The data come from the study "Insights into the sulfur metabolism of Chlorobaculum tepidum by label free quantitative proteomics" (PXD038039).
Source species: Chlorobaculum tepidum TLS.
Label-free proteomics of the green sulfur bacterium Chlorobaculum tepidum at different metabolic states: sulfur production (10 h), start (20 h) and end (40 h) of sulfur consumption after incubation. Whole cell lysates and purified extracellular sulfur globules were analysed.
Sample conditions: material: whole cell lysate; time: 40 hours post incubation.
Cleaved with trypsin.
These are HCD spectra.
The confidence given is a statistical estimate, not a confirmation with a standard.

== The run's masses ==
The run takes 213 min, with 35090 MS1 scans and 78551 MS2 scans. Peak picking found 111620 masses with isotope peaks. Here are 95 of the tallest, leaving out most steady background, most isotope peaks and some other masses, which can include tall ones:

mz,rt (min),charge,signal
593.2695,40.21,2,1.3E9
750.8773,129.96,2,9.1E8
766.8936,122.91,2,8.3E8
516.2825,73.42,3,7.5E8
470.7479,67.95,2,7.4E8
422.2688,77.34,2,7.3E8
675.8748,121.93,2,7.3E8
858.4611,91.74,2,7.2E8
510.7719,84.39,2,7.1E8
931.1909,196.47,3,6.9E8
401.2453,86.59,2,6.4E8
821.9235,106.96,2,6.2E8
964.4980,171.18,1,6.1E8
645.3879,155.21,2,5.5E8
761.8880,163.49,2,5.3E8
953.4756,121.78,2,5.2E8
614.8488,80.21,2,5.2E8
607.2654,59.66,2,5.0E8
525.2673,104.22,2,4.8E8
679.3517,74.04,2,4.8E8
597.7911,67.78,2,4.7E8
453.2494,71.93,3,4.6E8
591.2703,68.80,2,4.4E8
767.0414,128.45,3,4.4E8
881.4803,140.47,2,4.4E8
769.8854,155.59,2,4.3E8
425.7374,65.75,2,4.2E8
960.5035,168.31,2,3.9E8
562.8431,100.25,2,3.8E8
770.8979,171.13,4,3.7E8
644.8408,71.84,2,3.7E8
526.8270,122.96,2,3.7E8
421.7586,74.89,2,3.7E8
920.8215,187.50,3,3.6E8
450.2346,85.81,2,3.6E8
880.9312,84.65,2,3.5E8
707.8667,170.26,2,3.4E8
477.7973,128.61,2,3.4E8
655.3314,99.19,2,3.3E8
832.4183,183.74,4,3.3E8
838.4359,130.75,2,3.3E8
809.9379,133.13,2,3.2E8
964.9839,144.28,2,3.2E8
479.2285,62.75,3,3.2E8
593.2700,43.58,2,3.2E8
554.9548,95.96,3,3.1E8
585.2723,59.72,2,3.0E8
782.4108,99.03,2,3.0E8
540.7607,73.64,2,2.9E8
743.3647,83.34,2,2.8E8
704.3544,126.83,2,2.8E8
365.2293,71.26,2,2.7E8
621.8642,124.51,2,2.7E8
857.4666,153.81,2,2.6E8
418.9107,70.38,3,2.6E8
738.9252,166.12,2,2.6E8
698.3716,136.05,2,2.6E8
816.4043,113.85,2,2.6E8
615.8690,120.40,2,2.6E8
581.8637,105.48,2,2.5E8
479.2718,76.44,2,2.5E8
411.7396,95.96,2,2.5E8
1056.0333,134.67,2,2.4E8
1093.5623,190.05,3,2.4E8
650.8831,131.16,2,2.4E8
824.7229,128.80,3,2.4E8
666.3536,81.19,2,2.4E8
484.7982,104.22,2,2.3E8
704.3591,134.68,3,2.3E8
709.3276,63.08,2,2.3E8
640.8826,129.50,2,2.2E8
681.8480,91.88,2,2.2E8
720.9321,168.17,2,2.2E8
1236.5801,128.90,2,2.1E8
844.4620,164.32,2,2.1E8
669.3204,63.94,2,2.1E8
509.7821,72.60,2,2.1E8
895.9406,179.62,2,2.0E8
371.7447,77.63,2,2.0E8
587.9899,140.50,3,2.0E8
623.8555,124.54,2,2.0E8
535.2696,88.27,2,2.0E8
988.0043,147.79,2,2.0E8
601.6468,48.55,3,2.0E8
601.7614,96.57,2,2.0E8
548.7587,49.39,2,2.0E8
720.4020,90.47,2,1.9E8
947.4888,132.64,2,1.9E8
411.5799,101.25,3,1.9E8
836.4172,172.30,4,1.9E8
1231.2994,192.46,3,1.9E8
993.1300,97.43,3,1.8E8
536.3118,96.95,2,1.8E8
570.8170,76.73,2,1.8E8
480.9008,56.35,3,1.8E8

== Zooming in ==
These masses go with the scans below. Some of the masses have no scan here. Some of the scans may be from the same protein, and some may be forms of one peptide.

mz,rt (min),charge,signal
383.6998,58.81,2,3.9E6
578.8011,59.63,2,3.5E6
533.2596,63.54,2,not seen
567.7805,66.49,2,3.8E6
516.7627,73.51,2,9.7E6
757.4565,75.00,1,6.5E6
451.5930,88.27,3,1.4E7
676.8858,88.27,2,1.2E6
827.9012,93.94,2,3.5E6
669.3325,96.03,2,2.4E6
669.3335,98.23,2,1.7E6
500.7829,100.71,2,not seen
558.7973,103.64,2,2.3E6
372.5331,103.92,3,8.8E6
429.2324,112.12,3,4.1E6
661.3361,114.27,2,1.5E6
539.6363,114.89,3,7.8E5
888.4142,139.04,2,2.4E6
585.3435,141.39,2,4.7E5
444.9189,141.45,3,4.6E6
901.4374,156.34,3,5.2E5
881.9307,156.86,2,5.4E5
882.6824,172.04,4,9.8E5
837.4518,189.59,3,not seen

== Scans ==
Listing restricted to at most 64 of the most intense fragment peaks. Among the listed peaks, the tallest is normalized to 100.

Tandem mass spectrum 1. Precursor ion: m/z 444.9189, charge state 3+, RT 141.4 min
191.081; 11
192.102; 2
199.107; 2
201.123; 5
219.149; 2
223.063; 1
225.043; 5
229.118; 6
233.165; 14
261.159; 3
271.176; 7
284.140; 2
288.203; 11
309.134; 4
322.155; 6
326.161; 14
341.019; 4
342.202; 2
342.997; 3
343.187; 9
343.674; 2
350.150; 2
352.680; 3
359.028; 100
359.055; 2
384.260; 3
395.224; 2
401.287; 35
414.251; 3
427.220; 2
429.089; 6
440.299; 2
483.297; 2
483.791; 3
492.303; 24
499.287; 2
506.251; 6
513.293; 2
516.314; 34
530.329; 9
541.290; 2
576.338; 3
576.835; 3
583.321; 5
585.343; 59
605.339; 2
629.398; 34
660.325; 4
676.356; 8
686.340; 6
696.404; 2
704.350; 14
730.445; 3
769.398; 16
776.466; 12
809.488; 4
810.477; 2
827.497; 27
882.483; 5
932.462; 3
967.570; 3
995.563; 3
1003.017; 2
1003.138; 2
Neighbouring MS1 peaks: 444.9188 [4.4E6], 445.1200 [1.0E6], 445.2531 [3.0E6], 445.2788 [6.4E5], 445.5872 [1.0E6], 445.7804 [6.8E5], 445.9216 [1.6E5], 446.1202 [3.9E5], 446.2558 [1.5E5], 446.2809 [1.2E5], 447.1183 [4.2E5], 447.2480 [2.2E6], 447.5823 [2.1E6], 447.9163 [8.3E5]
Peak assignments: 288.203 is y2 +LR, 401.287 is y3 +L, 516.314 is y4 +D, 629.398 is y5 +I, 730.445 is y6 +T, 827.497 is y7 +P, 414.251 is y7^2, 492.303 is y8^2 +R, 585.343 is y9^2 +W, 350.150 is b2 +YW, 506.251 is b3 +R, 704.350 is b5 +PT, 352.680 is b5^2, 932.462 is b7 +ID, 271.176 is y2-NH3, 384.260 is y3-NH3, 499.287 is y4-NH3, 809.488 is y7-H2O, 810.477 is y7-NH3, 483.297 is y8-H2O^2, 483.791 is y8-NH3^2, 576.338 is y9-H2O^2, 576.835 is y9-NH3^2, 686.340 is b5-H2O, 343.674 is b5-H2O^2, 322.155 is a2, 676.356 is a5, 199.107 is int PT, 201.123 is int ID-CO, 229.118 is int ID, 342.202 is int IDL, 343.187 is int WR, 427.220 is int PTID, 541.290 is int WRPT
Candidates, best first: {"YWRPTIDLLR": 0.99}

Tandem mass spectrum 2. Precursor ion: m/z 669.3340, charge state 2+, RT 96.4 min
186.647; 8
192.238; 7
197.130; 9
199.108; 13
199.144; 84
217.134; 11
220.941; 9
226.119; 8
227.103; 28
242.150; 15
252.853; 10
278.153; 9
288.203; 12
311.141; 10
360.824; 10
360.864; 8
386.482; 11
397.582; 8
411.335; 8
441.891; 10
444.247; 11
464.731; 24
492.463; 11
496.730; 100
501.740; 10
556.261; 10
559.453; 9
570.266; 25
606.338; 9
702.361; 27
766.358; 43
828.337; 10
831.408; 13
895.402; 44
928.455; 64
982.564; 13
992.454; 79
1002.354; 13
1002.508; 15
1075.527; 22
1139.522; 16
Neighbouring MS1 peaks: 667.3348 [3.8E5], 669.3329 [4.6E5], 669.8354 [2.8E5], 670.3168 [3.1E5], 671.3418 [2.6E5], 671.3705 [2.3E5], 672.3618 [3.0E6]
Peak assignments: 278.153 is y2 +MK, 766.358 is y7, 895.402 is y8 +E, 992.454 is y9 +P, 496.730 is y9^2, 1139.522 is y10 +F, 570.266 is y10^2, 199.144 is b2 +VV, 702.361 is y7-CH4SO, 831.408 is y8-CH4SO, 928.455 is y9-CH4SO, 464.731 is y9-CH4SO^2, 1075.527 is y10-CH4SO, 199.108 is int PE-CO, 227.103 is int PE
Candidates, best first: {"VVFPEGGM(ox)QVMK": 0.85, "VVFPEGGMQVM(ox)K": 0.05}

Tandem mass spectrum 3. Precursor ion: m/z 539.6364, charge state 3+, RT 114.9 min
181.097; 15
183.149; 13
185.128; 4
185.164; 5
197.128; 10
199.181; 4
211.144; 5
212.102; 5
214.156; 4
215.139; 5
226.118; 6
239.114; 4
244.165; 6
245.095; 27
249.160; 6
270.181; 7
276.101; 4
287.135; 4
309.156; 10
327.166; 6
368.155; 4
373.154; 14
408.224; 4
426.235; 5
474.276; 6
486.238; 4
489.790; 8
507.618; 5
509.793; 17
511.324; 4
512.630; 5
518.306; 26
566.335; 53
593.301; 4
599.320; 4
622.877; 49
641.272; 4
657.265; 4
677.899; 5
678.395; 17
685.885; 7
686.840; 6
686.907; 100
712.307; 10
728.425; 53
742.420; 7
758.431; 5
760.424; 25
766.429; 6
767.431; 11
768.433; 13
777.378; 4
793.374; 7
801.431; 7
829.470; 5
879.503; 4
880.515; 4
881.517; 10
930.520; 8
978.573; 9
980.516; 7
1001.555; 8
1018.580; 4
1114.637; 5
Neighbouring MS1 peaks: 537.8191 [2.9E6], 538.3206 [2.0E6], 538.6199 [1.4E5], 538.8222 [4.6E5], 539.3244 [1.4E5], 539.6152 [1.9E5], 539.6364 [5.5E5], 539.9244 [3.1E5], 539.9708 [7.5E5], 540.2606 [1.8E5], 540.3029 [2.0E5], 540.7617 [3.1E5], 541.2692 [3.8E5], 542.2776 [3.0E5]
Peak assignments: 518.306 is y4, 474.276 is y8^2, 1018.580 is y9 +A, 509.793 is y9^2, 566.335 is y10^2 +L, 622.877 is y11^2 +I, 686.907 is y12^2 +Q, 760.424 is y13^2 +M(ox), 245.095 is b2 +PM(ox), 373.154 is b3 +Q, 486.238 is b4 +I, 599.320 is b5 +L, 758.431 is y6-NH3, 829.470 is y7-NH3, 930.520 is y8-NH3, 1001.555 is y9-NH3, 1114.637 is y10-NH3, 677.899 is y12-H2O^2, 678.395 is y12-NH3^2, 728.425 is y13-CH4SO^2, 181.097 is b2-CH4SO, 309.156 is b3-CH4SO, 185.128 is int LA, 276.101 is int M(ox)Q
Candidates, best first: {"PM(ox)QILATATRPFVR": 0.99}

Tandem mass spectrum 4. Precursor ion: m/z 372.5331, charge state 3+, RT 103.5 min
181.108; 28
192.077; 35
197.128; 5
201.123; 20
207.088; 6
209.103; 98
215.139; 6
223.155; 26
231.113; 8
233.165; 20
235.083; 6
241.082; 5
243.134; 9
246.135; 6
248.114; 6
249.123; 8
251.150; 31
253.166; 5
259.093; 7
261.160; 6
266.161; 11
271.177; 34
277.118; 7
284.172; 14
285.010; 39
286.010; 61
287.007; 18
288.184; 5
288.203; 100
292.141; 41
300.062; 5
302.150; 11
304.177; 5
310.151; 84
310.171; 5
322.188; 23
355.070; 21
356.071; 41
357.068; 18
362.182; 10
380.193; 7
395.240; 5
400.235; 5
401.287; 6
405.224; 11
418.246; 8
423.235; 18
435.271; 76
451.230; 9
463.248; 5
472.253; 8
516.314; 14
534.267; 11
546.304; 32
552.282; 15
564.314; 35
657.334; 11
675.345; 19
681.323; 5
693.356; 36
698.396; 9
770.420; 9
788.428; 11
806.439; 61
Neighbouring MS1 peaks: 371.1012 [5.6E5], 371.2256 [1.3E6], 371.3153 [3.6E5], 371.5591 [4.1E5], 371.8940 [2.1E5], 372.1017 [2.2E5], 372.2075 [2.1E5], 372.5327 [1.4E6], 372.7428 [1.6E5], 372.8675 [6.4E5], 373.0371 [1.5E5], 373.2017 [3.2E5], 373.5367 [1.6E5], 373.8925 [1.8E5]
Peak assignments: 288.203 is y2 +LR, 435.271 is y3 +F, 564.314 is y4 +E, 693.356 is y5 +E, 806.439 is y6 +L, 472.253 is y7^2 +H, 310.151 is b3 +TAH, 423.235 is b4 +L, 552.282 is b5 +E, 681.323 is b6 +E, 271.177 is y2-NH3, 418.246 is y3-NH3, 546.304 is y4-H2O, 675.345 is y5-H2O, 788.428 is y6-H2O, 463.248 is y7-H2O^2, 292.141 is b3-H2O, 405.224 is b4-H2O, 534.267 is b5-H2O, 395.240 is a4, 181.108 is int AH-CO, 209.103 is int AH, 215.139 is int LE-CO, 223.155 is int HL-CO, 233.165 is int FL-CO, 241.082 is int EE-H2O, 243.134 is int LE, 249.123 is int EF-CO, 251.150 is int HL, 259.093 is int EE, 261.160 is int FL, 277.118 is int EF, 322.188 is int AHL, 362.182 is int HLE-H2O, 380.193 is int HLE, 451.230 is int AHLE
Candidates, best first: {"TAHLEEFLR": 0.99}

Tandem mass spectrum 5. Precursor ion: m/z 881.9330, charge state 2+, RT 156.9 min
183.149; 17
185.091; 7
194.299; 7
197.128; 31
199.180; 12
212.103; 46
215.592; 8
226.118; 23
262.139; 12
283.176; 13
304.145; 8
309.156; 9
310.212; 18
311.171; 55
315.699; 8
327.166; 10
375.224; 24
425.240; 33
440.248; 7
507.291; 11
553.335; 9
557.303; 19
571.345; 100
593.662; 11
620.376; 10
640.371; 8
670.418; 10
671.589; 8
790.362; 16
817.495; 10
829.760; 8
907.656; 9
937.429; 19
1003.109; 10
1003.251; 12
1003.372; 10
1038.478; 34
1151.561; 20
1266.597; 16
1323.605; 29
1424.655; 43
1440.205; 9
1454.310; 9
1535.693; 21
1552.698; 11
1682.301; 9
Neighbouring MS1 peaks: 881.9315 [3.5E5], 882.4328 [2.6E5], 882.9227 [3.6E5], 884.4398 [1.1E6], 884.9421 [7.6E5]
Peak assignments: 790.362 is y5, 937.429 is y6 +F, 1038.478 is y7 +T, 1151.561 is y8 +I, 1266.597 is y9 +D, 1323.605 is y10 +G, 1424.655 is y11 +T, 440.248 is b4, 1535.693 is y12-NH3, 183.149 is a2, 309.156 is int PQT-H2O, 327.166 is int PQT
Candidates, best first: {"LPQTGDITFWENWR": 0.99}

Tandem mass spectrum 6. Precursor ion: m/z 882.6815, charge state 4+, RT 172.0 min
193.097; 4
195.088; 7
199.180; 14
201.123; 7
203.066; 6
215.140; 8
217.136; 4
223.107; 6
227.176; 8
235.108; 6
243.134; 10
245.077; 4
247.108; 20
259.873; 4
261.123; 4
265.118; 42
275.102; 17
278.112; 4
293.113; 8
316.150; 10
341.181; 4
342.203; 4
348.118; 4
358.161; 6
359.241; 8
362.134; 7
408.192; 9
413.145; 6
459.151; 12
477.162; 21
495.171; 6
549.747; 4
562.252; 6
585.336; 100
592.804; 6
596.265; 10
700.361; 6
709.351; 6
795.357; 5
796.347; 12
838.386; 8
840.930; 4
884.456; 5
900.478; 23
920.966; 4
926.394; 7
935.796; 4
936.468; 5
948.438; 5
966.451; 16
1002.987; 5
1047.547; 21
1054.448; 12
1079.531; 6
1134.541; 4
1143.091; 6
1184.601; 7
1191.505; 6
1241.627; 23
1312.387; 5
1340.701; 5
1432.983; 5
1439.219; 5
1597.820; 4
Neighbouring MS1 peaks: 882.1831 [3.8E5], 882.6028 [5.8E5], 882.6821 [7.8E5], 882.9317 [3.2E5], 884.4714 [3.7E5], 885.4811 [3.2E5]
Peak assignments: 359.241 is y3 +ALR, 585.336 is y5 +PE, 700.361 is y6 +D, 900.478 is y8 +SI, 1047.547 is y9 +F, 1184.601 is y10 +H, 592.804 is y10^2, 1241.627 is y11 +G, 1340.701 is y12 +V, 935.796 is y26^3, 293.113 is b2 +EY, 495.171 is b4 +SD, 275.102 is b2-H2O, 362.134 is b3-H2O, 477.162 is b4-H2O, 1134.541 is b21-NH3^2, 265.118 is a2, 195.088 is int GH, 199.180 is int II-CO, 201.123 is int SI, 203.066 is int SD, 215.140 is int IE-CO, 227.176 is int II, 235.108 is int FS, 243.134 is int IE, 245.077 is int ED, 316.150 is int SDI, 342.203 is int DII, 358.161 is int IED
Candidates, best first: {"EYSDIIIEDFTTSDKAATNAVGHFSIDPEALR with an M+2 precursor": 0.85}

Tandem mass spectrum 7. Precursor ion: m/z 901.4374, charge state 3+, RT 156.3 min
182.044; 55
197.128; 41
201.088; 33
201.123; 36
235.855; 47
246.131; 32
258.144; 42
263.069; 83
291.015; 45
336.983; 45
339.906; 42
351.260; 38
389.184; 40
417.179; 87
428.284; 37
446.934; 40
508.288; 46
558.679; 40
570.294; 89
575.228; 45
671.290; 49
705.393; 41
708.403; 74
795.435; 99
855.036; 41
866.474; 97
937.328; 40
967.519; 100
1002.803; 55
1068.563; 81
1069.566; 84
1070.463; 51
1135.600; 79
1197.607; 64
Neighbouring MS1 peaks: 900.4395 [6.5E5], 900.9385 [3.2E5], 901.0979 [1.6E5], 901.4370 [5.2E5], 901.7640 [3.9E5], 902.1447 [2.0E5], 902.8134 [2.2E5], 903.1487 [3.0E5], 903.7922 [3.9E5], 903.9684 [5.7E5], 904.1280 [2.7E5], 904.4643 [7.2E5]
Peak assignments: -
Candidates, best first: unassigned
Seems to contain ions of: DM(ox)QEDKPPLFDTAETTASSLSVFR/3 at m/z 901.10, with 263.069 is b2, 508.288 is y4, 708.403 is y6, 795.435 is y7, 866.474 is y8, 967.519 is y9, 1068.563 is y10, 1197.607 is y11

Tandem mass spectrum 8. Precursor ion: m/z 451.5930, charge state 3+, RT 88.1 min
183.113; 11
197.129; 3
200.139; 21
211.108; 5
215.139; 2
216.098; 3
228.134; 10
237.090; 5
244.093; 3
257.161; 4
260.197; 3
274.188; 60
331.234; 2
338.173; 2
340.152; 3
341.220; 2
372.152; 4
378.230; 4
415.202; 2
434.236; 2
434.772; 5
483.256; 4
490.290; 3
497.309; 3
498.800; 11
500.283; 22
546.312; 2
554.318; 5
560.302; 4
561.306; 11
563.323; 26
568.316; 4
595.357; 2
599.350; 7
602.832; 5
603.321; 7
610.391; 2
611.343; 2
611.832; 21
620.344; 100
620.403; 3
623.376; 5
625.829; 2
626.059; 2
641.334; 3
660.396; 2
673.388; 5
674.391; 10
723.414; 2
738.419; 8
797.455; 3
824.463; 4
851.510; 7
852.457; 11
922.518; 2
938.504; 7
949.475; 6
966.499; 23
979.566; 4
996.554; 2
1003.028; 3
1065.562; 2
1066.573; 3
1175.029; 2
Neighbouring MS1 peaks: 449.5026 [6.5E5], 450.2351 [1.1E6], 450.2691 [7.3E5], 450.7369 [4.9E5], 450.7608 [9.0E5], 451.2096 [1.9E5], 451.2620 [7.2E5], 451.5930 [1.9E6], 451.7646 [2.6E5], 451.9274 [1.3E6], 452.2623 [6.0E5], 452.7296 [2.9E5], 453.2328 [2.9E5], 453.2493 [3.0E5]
Peak assignments: 274.188 is y2 +VR, 500.283 is y4 +PE, 599.350 is y5 +V, 378.230 is y6^2 +R, 434.772 is y7^2 +I, 498.800 is y8^2 +Q, 563.323 is y9^2 +E, 620.344 is y10^2 +N, 228.134 is b2 +IN, 257.161 is y2-NH3, 483.256 is y4-NH3, 738.419 is y6-NH3, 851.510 is y7-NH3, 979.566 is y8-NH3, 490.290 is y8-NH3^2, 554.318 is y9-H2O^2, 611.343 is y10-H2O^2, 611.832 is y10-NH3^2, 211.108 is b2-NH3, 340.152 is b3-NH3, 200.139 is a2, 197.129 is int VP, 216.098 is int NE-CO, 244.093 is int NE, 372.152 is int NEQ
Candidates, best first: {"INEQIRVPEVR": 0.99}

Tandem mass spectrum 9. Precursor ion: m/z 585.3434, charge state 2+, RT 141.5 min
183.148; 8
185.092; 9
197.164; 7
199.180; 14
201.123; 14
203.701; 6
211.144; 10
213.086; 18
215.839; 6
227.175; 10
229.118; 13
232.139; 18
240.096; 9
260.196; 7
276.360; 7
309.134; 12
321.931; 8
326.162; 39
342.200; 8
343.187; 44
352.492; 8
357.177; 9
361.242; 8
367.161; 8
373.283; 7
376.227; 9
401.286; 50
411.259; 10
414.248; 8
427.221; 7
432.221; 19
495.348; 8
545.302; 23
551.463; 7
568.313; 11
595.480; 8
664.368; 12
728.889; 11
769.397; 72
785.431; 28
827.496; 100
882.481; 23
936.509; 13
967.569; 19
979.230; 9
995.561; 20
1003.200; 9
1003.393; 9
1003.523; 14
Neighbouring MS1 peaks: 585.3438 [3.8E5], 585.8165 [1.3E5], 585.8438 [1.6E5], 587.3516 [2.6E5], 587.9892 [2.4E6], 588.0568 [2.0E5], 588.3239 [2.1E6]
Relative to scan 1, the neutral mass is about 163.06 Da lighter. Shared peaks include that scan's y3, y7 and y7^2. Shifted by that mass: scan 1's b3 to 343.187 (b2 here), b7 to 769.397 (b6 here).
Peak assignments: 401.286 is y3 +LLR, 827.496 is y7, 414.248 is y7^2, 343.187 is b2 +WR, 769.397 is b6, 882.481 is b7 +L, 995.561 is b8 +L, 326.162 is b2-NH3, 967.569 is a8, 199.180 is int LL-CO, 201.123 is int ID-CO, 227.175 is int LL, 229.118 is int ID, 342.200 is int IDL, 427.221 is int PTID
Candidates, best first: {"WRPTIDLLR": 0.95}

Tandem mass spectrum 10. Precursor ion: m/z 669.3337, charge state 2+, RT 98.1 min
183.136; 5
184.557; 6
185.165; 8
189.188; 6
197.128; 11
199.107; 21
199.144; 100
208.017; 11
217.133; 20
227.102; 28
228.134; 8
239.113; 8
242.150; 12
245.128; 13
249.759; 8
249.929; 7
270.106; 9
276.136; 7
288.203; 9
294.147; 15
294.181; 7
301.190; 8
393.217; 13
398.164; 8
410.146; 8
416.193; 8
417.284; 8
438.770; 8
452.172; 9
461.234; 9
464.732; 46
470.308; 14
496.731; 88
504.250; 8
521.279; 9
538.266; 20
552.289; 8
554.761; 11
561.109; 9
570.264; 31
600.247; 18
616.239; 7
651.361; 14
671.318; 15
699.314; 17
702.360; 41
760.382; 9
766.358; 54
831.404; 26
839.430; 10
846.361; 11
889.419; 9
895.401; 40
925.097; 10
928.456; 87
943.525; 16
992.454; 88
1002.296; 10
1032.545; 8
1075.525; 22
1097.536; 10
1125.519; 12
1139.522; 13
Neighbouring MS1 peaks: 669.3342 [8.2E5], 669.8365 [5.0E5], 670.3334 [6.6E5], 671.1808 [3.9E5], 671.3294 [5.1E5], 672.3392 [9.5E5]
The same precursor as scan 2, but 2 min later. A modification may sit on another residue here, which would move the fragments between the two sites. The peaks in common include that scan's b2, y7, y8, y9, y9^2, y10 and y10^2.
Peak assignments: 294.147 is y2 +M(ox)K, 393.217 is y3 +V, 521.279 is y4 +Q, 766.358 is y7 +GGM, 895.401 is y8 +E, 992.454 is y9 +P, 496.731 is y9^2, 1139.522 is y10 +F, 570.264 is y10^2, 199.144 is b2 +VV, 276.136 is y2-H2O, 504.250 is y4-NH3, 702.360 is y7-CH4SO, 831.404 is y8-CH4SO, 928.456 is y9-CH4SO, 464.732 is y9-CH4SO^2, 1075.525 is y10-CH4SO, 538.266 is y10-CH4SO^2, 416.193 is int GMQV, 600.247 is int PEGGMQ
Candidates, best first: {"VVFPEGGMQVM(ox)K": 0.99}

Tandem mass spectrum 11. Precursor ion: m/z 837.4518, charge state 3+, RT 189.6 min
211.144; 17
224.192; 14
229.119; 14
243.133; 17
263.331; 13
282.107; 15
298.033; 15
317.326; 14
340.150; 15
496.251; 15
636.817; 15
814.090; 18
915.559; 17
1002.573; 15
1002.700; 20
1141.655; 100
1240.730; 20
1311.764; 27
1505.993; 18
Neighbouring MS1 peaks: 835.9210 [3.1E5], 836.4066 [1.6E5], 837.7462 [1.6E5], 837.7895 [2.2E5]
Peak assignments: 915.559 is y8, 1141.655 is y10 +PE, 1240.730 is y11 +V, 1311.764 is y12 +A, 229.119 is int LD, 243.133 is int EL
Candidates, best first: {"EDGSWLLDGLIAVPELKDTLGLR": 0.60}

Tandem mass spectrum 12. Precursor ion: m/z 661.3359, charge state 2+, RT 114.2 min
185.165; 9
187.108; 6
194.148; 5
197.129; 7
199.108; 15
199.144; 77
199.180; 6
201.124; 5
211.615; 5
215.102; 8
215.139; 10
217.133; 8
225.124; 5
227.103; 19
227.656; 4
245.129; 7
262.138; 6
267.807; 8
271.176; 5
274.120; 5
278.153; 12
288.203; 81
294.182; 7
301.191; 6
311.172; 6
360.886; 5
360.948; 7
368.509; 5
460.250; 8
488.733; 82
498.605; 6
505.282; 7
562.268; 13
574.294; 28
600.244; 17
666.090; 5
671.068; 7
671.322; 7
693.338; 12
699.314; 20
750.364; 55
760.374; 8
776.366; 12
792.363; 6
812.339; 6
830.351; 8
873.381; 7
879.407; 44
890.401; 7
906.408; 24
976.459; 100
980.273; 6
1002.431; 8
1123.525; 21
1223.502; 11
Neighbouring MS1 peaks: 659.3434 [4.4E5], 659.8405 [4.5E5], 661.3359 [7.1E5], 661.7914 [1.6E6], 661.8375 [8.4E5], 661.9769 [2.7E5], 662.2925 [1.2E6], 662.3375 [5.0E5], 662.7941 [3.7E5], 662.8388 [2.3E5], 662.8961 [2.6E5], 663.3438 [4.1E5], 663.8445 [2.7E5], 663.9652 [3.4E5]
Against scan 10, the neutral mass is about 16.00 Da lighter. The peaks in common include that scan's b2. Shifted by that mass: that scan's y2 to 278.153, y4 to 505.282, y7 to 750.364, y8 to 879.407, y9 to 976.459.
Peak assignments: 278.153 is y2 +MK, 505.282 is y4 +QV, 693.338 is y6 +GM, 750.364 is y7 +G, 879.407 is y8 +E, 976.459 is y9 +P, 488.733 is y9^2, 1123.525 is y10 +F, 562.268 is y10^2, 199.144 is b2 +VV, 199.108 is int PE-CO, 217.133 is int FP-CO, 227.103 is int PE, 245.129 is int FP, 600.244 is int PEGGMQ
Candidates, best first: {"VVFPEGGMQVMK": 0.99}

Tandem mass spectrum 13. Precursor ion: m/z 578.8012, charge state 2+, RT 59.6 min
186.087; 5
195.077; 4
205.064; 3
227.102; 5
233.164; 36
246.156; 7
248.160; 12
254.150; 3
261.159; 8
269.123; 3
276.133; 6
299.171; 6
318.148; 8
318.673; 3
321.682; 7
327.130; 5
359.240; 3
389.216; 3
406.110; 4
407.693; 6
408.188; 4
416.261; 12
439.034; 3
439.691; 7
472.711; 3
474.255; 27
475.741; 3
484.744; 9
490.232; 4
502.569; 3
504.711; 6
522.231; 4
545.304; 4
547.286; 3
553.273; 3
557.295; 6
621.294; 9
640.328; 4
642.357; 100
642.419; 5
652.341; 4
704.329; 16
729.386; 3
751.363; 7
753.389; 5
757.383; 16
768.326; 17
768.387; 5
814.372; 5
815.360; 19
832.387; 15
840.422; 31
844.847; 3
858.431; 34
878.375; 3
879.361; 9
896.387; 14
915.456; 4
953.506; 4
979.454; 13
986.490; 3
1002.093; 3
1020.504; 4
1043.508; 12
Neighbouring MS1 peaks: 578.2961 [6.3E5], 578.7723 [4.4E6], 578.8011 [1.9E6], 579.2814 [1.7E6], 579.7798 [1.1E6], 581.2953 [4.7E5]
Peak assignments: 246.156 is y2 +AR, 359.240 is y3 +I, 416.261 is y4 +G, 545.304 is y5 +E, 642.357 is y6 +P, 321.682 is y6^2, 757.383 is y7 +D, 858.431 is y8 +T, 986.490 is y9 +Q, 1043.508 is y10 +G, 299.171 is b3 +LGQ, 840.422 is y8-H2O, 484.744 is y9-H2O^2, 186.087 is int GQ, 227.102 is int PE
Candidates, best first: {"LGQTDPEGIAR": 0.99}
Likely also present: IFQM(ox)M(ox)PETK/2 at m/z 578.77, with 248.160 is y2, 261.159 is b2, 389.216 is b3, 474.255 is y4, 621.294 is y5, 768.326 is y6, 896.387 is y7

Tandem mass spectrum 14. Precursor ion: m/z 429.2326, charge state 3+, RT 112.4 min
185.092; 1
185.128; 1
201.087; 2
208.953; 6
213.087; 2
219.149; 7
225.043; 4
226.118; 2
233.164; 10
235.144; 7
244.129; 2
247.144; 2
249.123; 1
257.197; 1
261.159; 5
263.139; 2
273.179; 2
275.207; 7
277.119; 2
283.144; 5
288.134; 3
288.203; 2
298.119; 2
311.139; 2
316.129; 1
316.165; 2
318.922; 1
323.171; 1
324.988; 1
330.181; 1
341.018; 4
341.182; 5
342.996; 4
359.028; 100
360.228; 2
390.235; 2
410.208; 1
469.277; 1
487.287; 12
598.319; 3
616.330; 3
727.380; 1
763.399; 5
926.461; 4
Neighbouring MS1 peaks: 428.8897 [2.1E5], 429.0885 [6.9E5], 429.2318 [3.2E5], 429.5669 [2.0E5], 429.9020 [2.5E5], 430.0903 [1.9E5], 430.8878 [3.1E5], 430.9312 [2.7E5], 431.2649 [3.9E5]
Peak assignments: 275.207 is y2 +KK, 390.235 is y3 +D, 487.287 is y4 +P, 616.330 is y5 +E, 763.399 is y6 +F, 926.461 is y7 +Y, 261.159 is b2 +LF, 360.228 is b3 +V, 257.197 is y2-H2O, 469.277 is y4-H2O, 235.144 is y4-H2O^2, 598.319 is y5-H2O, 233.164 is a2, 341.182 is int PDK, 410.208 is int FVY
Candidates, best first: {"LFVYFEPDKK": 0.99}

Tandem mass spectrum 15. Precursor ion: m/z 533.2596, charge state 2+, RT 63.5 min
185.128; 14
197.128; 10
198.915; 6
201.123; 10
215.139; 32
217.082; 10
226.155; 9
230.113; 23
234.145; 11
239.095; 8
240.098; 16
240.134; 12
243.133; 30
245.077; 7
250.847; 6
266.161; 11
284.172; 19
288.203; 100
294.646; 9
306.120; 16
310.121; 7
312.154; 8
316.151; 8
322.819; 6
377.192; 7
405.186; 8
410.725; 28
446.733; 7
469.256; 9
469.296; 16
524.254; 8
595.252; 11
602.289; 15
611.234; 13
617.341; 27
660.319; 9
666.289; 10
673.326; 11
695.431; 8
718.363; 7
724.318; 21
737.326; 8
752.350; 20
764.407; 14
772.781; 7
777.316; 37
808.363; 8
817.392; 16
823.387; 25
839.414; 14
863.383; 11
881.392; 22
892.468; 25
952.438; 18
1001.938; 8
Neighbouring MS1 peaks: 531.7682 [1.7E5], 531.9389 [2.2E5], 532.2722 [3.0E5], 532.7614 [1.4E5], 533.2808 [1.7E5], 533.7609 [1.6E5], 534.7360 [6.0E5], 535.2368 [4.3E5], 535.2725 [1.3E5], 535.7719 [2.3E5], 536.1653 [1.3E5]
Peak assignments: 234.145 is y2 +SK, 611.234 is y5 +DM(ox)D, 306.120 is y5^2, 724.318 is y6 +I, 823.387 is y7 +V, 952.438 is y8 +E, 243.133 is b2 +LE, 660.319 is y6-CH4SO, 215.139 is a2, 524.254 is p-H2O^2
Candidates, best first: {"LEVIDM(ox)DSK": 0.99}

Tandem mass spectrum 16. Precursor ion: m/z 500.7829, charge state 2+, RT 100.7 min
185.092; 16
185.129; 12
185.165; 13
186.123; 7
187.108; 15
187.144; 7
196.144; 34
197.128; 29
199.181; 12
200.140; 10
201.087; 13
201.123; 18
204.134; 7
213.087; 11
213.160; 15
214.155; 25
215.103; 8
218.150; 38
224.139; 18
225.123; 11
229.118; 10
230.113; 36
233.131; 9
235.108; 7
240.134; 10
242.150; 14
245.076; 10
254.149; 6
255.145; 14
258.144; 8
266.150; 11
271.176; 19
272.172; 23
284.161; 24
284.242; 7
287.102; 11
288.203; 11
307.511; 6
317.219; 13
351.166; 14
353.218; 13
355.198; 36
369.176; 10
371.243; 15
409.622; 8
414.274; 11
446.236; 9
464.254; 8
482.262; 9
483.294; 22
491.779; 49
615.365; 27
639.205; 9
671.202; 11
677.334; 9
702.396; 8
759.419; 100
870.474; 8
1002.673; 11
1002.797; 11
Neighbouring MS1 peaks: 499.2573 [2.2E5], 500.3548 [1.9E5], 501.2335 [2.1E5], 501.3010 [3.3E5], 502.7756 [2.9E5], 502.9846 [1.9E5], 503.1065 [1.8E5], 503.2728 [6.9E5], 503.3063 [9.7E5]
Peak assignments: 272.172 is y2 +PR, 371.243 is y3 +V, 615.365 is y5 +LM, 702.396 is y6 +S, 759.419 is y7 +G, 242.150 is b2 +QL, 255.145 is y2-NH3, 224.139 is b2-H2O, 225.123 is b2-NH3, 369.176 is b4-NH3, 482.262 is b5-NH3, 214.155 is a2, 271.176 is a3, 491.779 is p-H2O^2, 240.134 is int LGS-H2O, 258.144 is int LGS
Candidates, best first: {"QLGSLMVPR": 0.99}

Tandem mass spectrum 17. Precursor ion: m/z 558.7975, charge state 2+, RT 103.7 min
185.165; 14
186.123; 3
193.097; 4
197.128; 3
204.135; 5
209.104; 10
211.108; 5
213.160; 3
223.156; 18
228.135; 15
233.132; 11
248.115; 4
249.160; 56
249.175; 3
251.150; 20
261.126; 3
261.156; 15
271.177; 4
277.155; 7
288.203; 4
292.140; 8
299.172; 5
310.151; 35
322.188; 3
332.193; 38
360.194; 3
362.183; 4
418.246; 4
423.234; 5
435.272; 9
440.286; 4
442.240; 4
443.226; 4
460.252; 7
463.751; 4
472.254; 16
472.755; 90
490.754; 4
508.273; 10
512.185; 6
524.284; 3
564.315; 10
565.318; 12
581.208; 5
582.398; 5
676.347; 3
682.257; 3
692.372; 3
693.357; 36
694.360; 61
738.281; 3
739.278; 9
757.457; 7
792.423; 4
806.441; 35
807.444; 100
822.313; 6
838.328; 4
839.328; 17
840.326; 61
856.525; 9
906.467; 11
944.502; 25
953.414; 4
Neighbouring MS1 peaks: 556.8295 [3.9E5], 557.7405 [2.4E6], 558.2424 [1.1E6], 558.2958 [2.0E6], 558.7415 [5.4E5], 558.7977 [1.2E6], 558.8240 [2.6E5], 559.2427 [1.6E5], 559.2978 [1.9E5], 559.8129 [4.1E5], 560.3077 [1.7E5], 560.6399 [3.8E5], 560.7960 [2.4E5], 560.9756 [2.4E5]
Peak assignments: 288.203 is y2 +LR, 435.272 is y3 +F, 564.315 is y4 +E, 693.357 is y5 +E, 806.441 is y6 +L, 472.254 is y7^2 +H, 310.151 is b3 +TAH, 423.234 is b4 +L, 271.177 is y2-NH3, 418.246 is y3-NH3, 292.140 is b3-H2O, 472.755 is y7^2 13C, 565.318 is y4 13C, 694.360 is y5 13C, 807.444 is y6 13C
Candidates, best first: {"TAHLEEFLR with an M+1 precursor": 0.99}

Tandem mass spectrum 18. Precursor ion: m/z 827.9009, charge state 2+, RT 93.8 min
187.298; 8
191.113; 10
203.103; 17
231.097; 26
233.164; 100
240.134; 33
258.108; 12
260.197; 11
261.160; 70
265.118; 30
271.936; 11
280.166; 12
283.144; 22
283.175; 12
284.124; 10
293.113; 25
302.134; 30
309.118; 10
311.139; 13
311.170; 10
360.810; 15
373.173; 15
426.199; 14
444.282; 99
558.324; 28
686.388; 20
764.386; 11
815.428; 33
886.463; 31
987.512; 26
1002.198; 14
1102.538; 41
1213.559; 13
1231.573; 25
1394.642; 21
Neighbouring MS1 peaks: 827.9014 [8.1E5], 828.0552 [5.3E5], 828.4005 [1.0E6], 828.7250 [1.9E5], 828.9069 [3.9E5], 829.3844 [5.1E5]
Peak assignments: 260.197 is y2 +LK, 444.282 is y4 +PS, 558.324 is y5 +N, 686.388 is y6 +Q, 815.428 is y7 +E, 886.463 is y8 +A, 987.512 is y9 +T, 1102.538 is y10 +D, 1231.573 is y11 +E, 1394.642 is y12 +Y, 261.160 is b2 +LF, 1213.559 is y11-H2O, 233.164 is a2, 258.108 is int EQ, 265.118 is int YE-CO, 283.144 is int FY-CO, 284.124 is int TAE-H2O, 293.113 is int YE, 302.134 is int TAE, 311.139 is int FY
Candidates, best first: {"LFYEDTAEQNPSLK": 0.99}

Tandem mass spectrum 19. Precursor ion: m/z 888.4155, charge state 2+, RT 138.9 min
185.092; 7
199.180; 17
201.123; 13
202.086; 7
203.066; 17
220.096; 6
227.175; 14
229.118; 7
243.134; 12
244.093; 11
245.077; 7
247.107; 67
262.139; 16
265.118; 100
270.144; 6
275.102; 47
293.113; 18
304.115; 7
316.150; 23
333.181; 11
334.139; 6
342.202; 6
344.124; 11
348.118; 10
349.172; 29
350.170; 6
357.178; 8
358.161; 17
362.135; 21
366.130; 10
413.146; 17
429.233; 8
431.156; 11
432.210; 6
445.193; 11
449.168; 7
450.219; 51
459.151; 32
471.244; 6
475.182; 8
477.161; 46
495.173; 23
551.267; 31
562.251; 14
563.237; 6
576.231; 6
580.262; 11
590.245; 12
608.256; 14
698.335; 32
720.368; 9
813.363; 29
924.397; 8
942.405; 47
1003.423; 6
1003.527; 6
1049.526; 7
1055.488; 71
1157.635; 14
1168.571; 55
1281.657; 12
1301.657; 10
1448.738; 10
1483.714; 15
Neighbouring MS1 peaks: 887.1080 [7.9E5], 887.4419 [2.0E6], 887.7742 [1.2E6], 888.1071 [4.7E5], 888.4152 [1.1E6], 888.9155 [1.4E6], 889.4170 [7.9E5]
Peak assignments: 262.139 is y2 +DK, 349.172 is y3 +S, 450.219 is y4 +T, 551.267 is y5 +T, 698.335 is y6 +F, 813.363 is y7 +D, 942.405 is y8 +E, 1055.488 is y9 +I, 1168.571 is y10 +I, 1281.657 is y11 +I, 1483.714 is y13 +SD, 293.113 is b2 +EY, 495.173 is b4 +SD, 608.256 is b5 +I, 432.210 is y4-H2O, 924.397 is y8-H2O, 275.102 is b2-H2O, 362.135 is b3-H2O, 477.161 is b4-H2O, 590.245 is b5-H2O, 265.118 is a2, 580.262 is a5, 199.180 is int II-CO, 201.123 is int DI-CO, 203.066 is int SD, 227.175 is int II, 229.118 is int DI, 243.134 is int IE, 245.077 is int ED, 304.115 is int TSD, 316.150 is int SDI, 342.202 is int DII, 348.118 is int YSD-H2O, 350.170 is int FTT, 358.161 is int IED, 366.130 is int YSD, 429.233 is int SDII, 471.244 is int IIED
Candidates, best first: {"EYSDIIIEDFTTSDK": 0.99}

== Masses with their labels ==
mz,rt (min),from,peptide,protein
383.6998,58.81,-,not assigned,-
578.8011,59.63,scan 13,LGQTDPEGIAR,CBS domain protein (Q8KEZ1)
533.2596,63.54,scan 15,LEVIDM(ox)DSK,CBS domain protein (Q8KEZ1)
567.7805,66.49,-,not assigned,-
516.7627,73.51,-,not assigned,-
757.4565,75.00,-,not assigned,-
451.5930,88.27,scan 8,INEQIRVPEVR,infC
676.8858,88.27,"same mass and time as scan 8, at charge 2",INEQIRVPEVR,infC
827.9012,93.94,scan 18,LFYEDTAEQNPSLK,"Proline iminopeptidase, putative (Q8KFZ3)"
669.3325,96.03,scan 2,VVFPEGGM(ox)QVMK (site uncertain),infC
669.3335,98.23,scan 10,VVFPEGGMQVM(ox)K,infC
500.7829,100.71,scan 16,QLGSLMVPR,CBS domain protein (Q8KEZ1)
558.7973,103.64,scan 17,TAHLEEFLR with an M+1 precursor,infC
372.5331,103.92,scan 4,TAHLEEFLR,infC
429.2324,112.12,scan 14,LFVYFEPDKK,infC
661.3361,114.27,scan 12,VVFPEGGMQVMK,infC
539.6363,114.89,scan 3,PM(ox)QILATATRPFVR,CBS domain protein (Q8KEZ1)
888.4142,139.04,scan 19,EYSDIIIEDFTTSDK,"Proline iminopeptidase, putative (Q8KFZ3)"
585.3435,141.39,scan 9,WRPTIDLLR,"Proline iminopeptidase, putative (Q8KFZ3)"
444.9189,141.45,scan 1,YWRPTIDLLR,"Proline iminopeptidase, putative (Q8KFZ3)"
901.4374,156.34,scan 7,not assigned,-
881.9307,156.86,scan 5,LPQTGDITFWENWR,CBS domain protein (Q8KEZ1)
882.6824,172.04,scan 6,EYSDIIIEDFTTSDKAATNAVGHFSIDPEALR with an M+2 precursor,"Proline iminopeptidase, putative (Q8KFZ3)"
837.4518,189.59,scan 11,EDGSWLLDGLIAVPELKDTLGLR (uncertain),"CBS domain protein (Q8KEZ1), if the peptide is right"

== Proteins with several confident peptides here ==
- Scans 1, 6, 9, 18 and 19: 5 peptides of Proline iminopeptidase, putative (CT0177, Q8KFZ3). These scans cover residues 11-24, 41-50 and 181-212 of its 307 residues.
- Scans 2, 4, 8, 10, 12, 14 and 17: 4 peptides of Translation initiation factor IF-3 (infC, Q8KAM9). These scans cover residues 18-40, 113-121 and 171-180 of its 213 residues.
- Scans 3, 5, 13, 15 and 16: 5 peptides of CBS domain protein (CT0541, Q8KEZ1). These scans cover residues 125-135, 140-153, 212-220 and 395-417 of its 439 residues. Scan 11 may belong here too.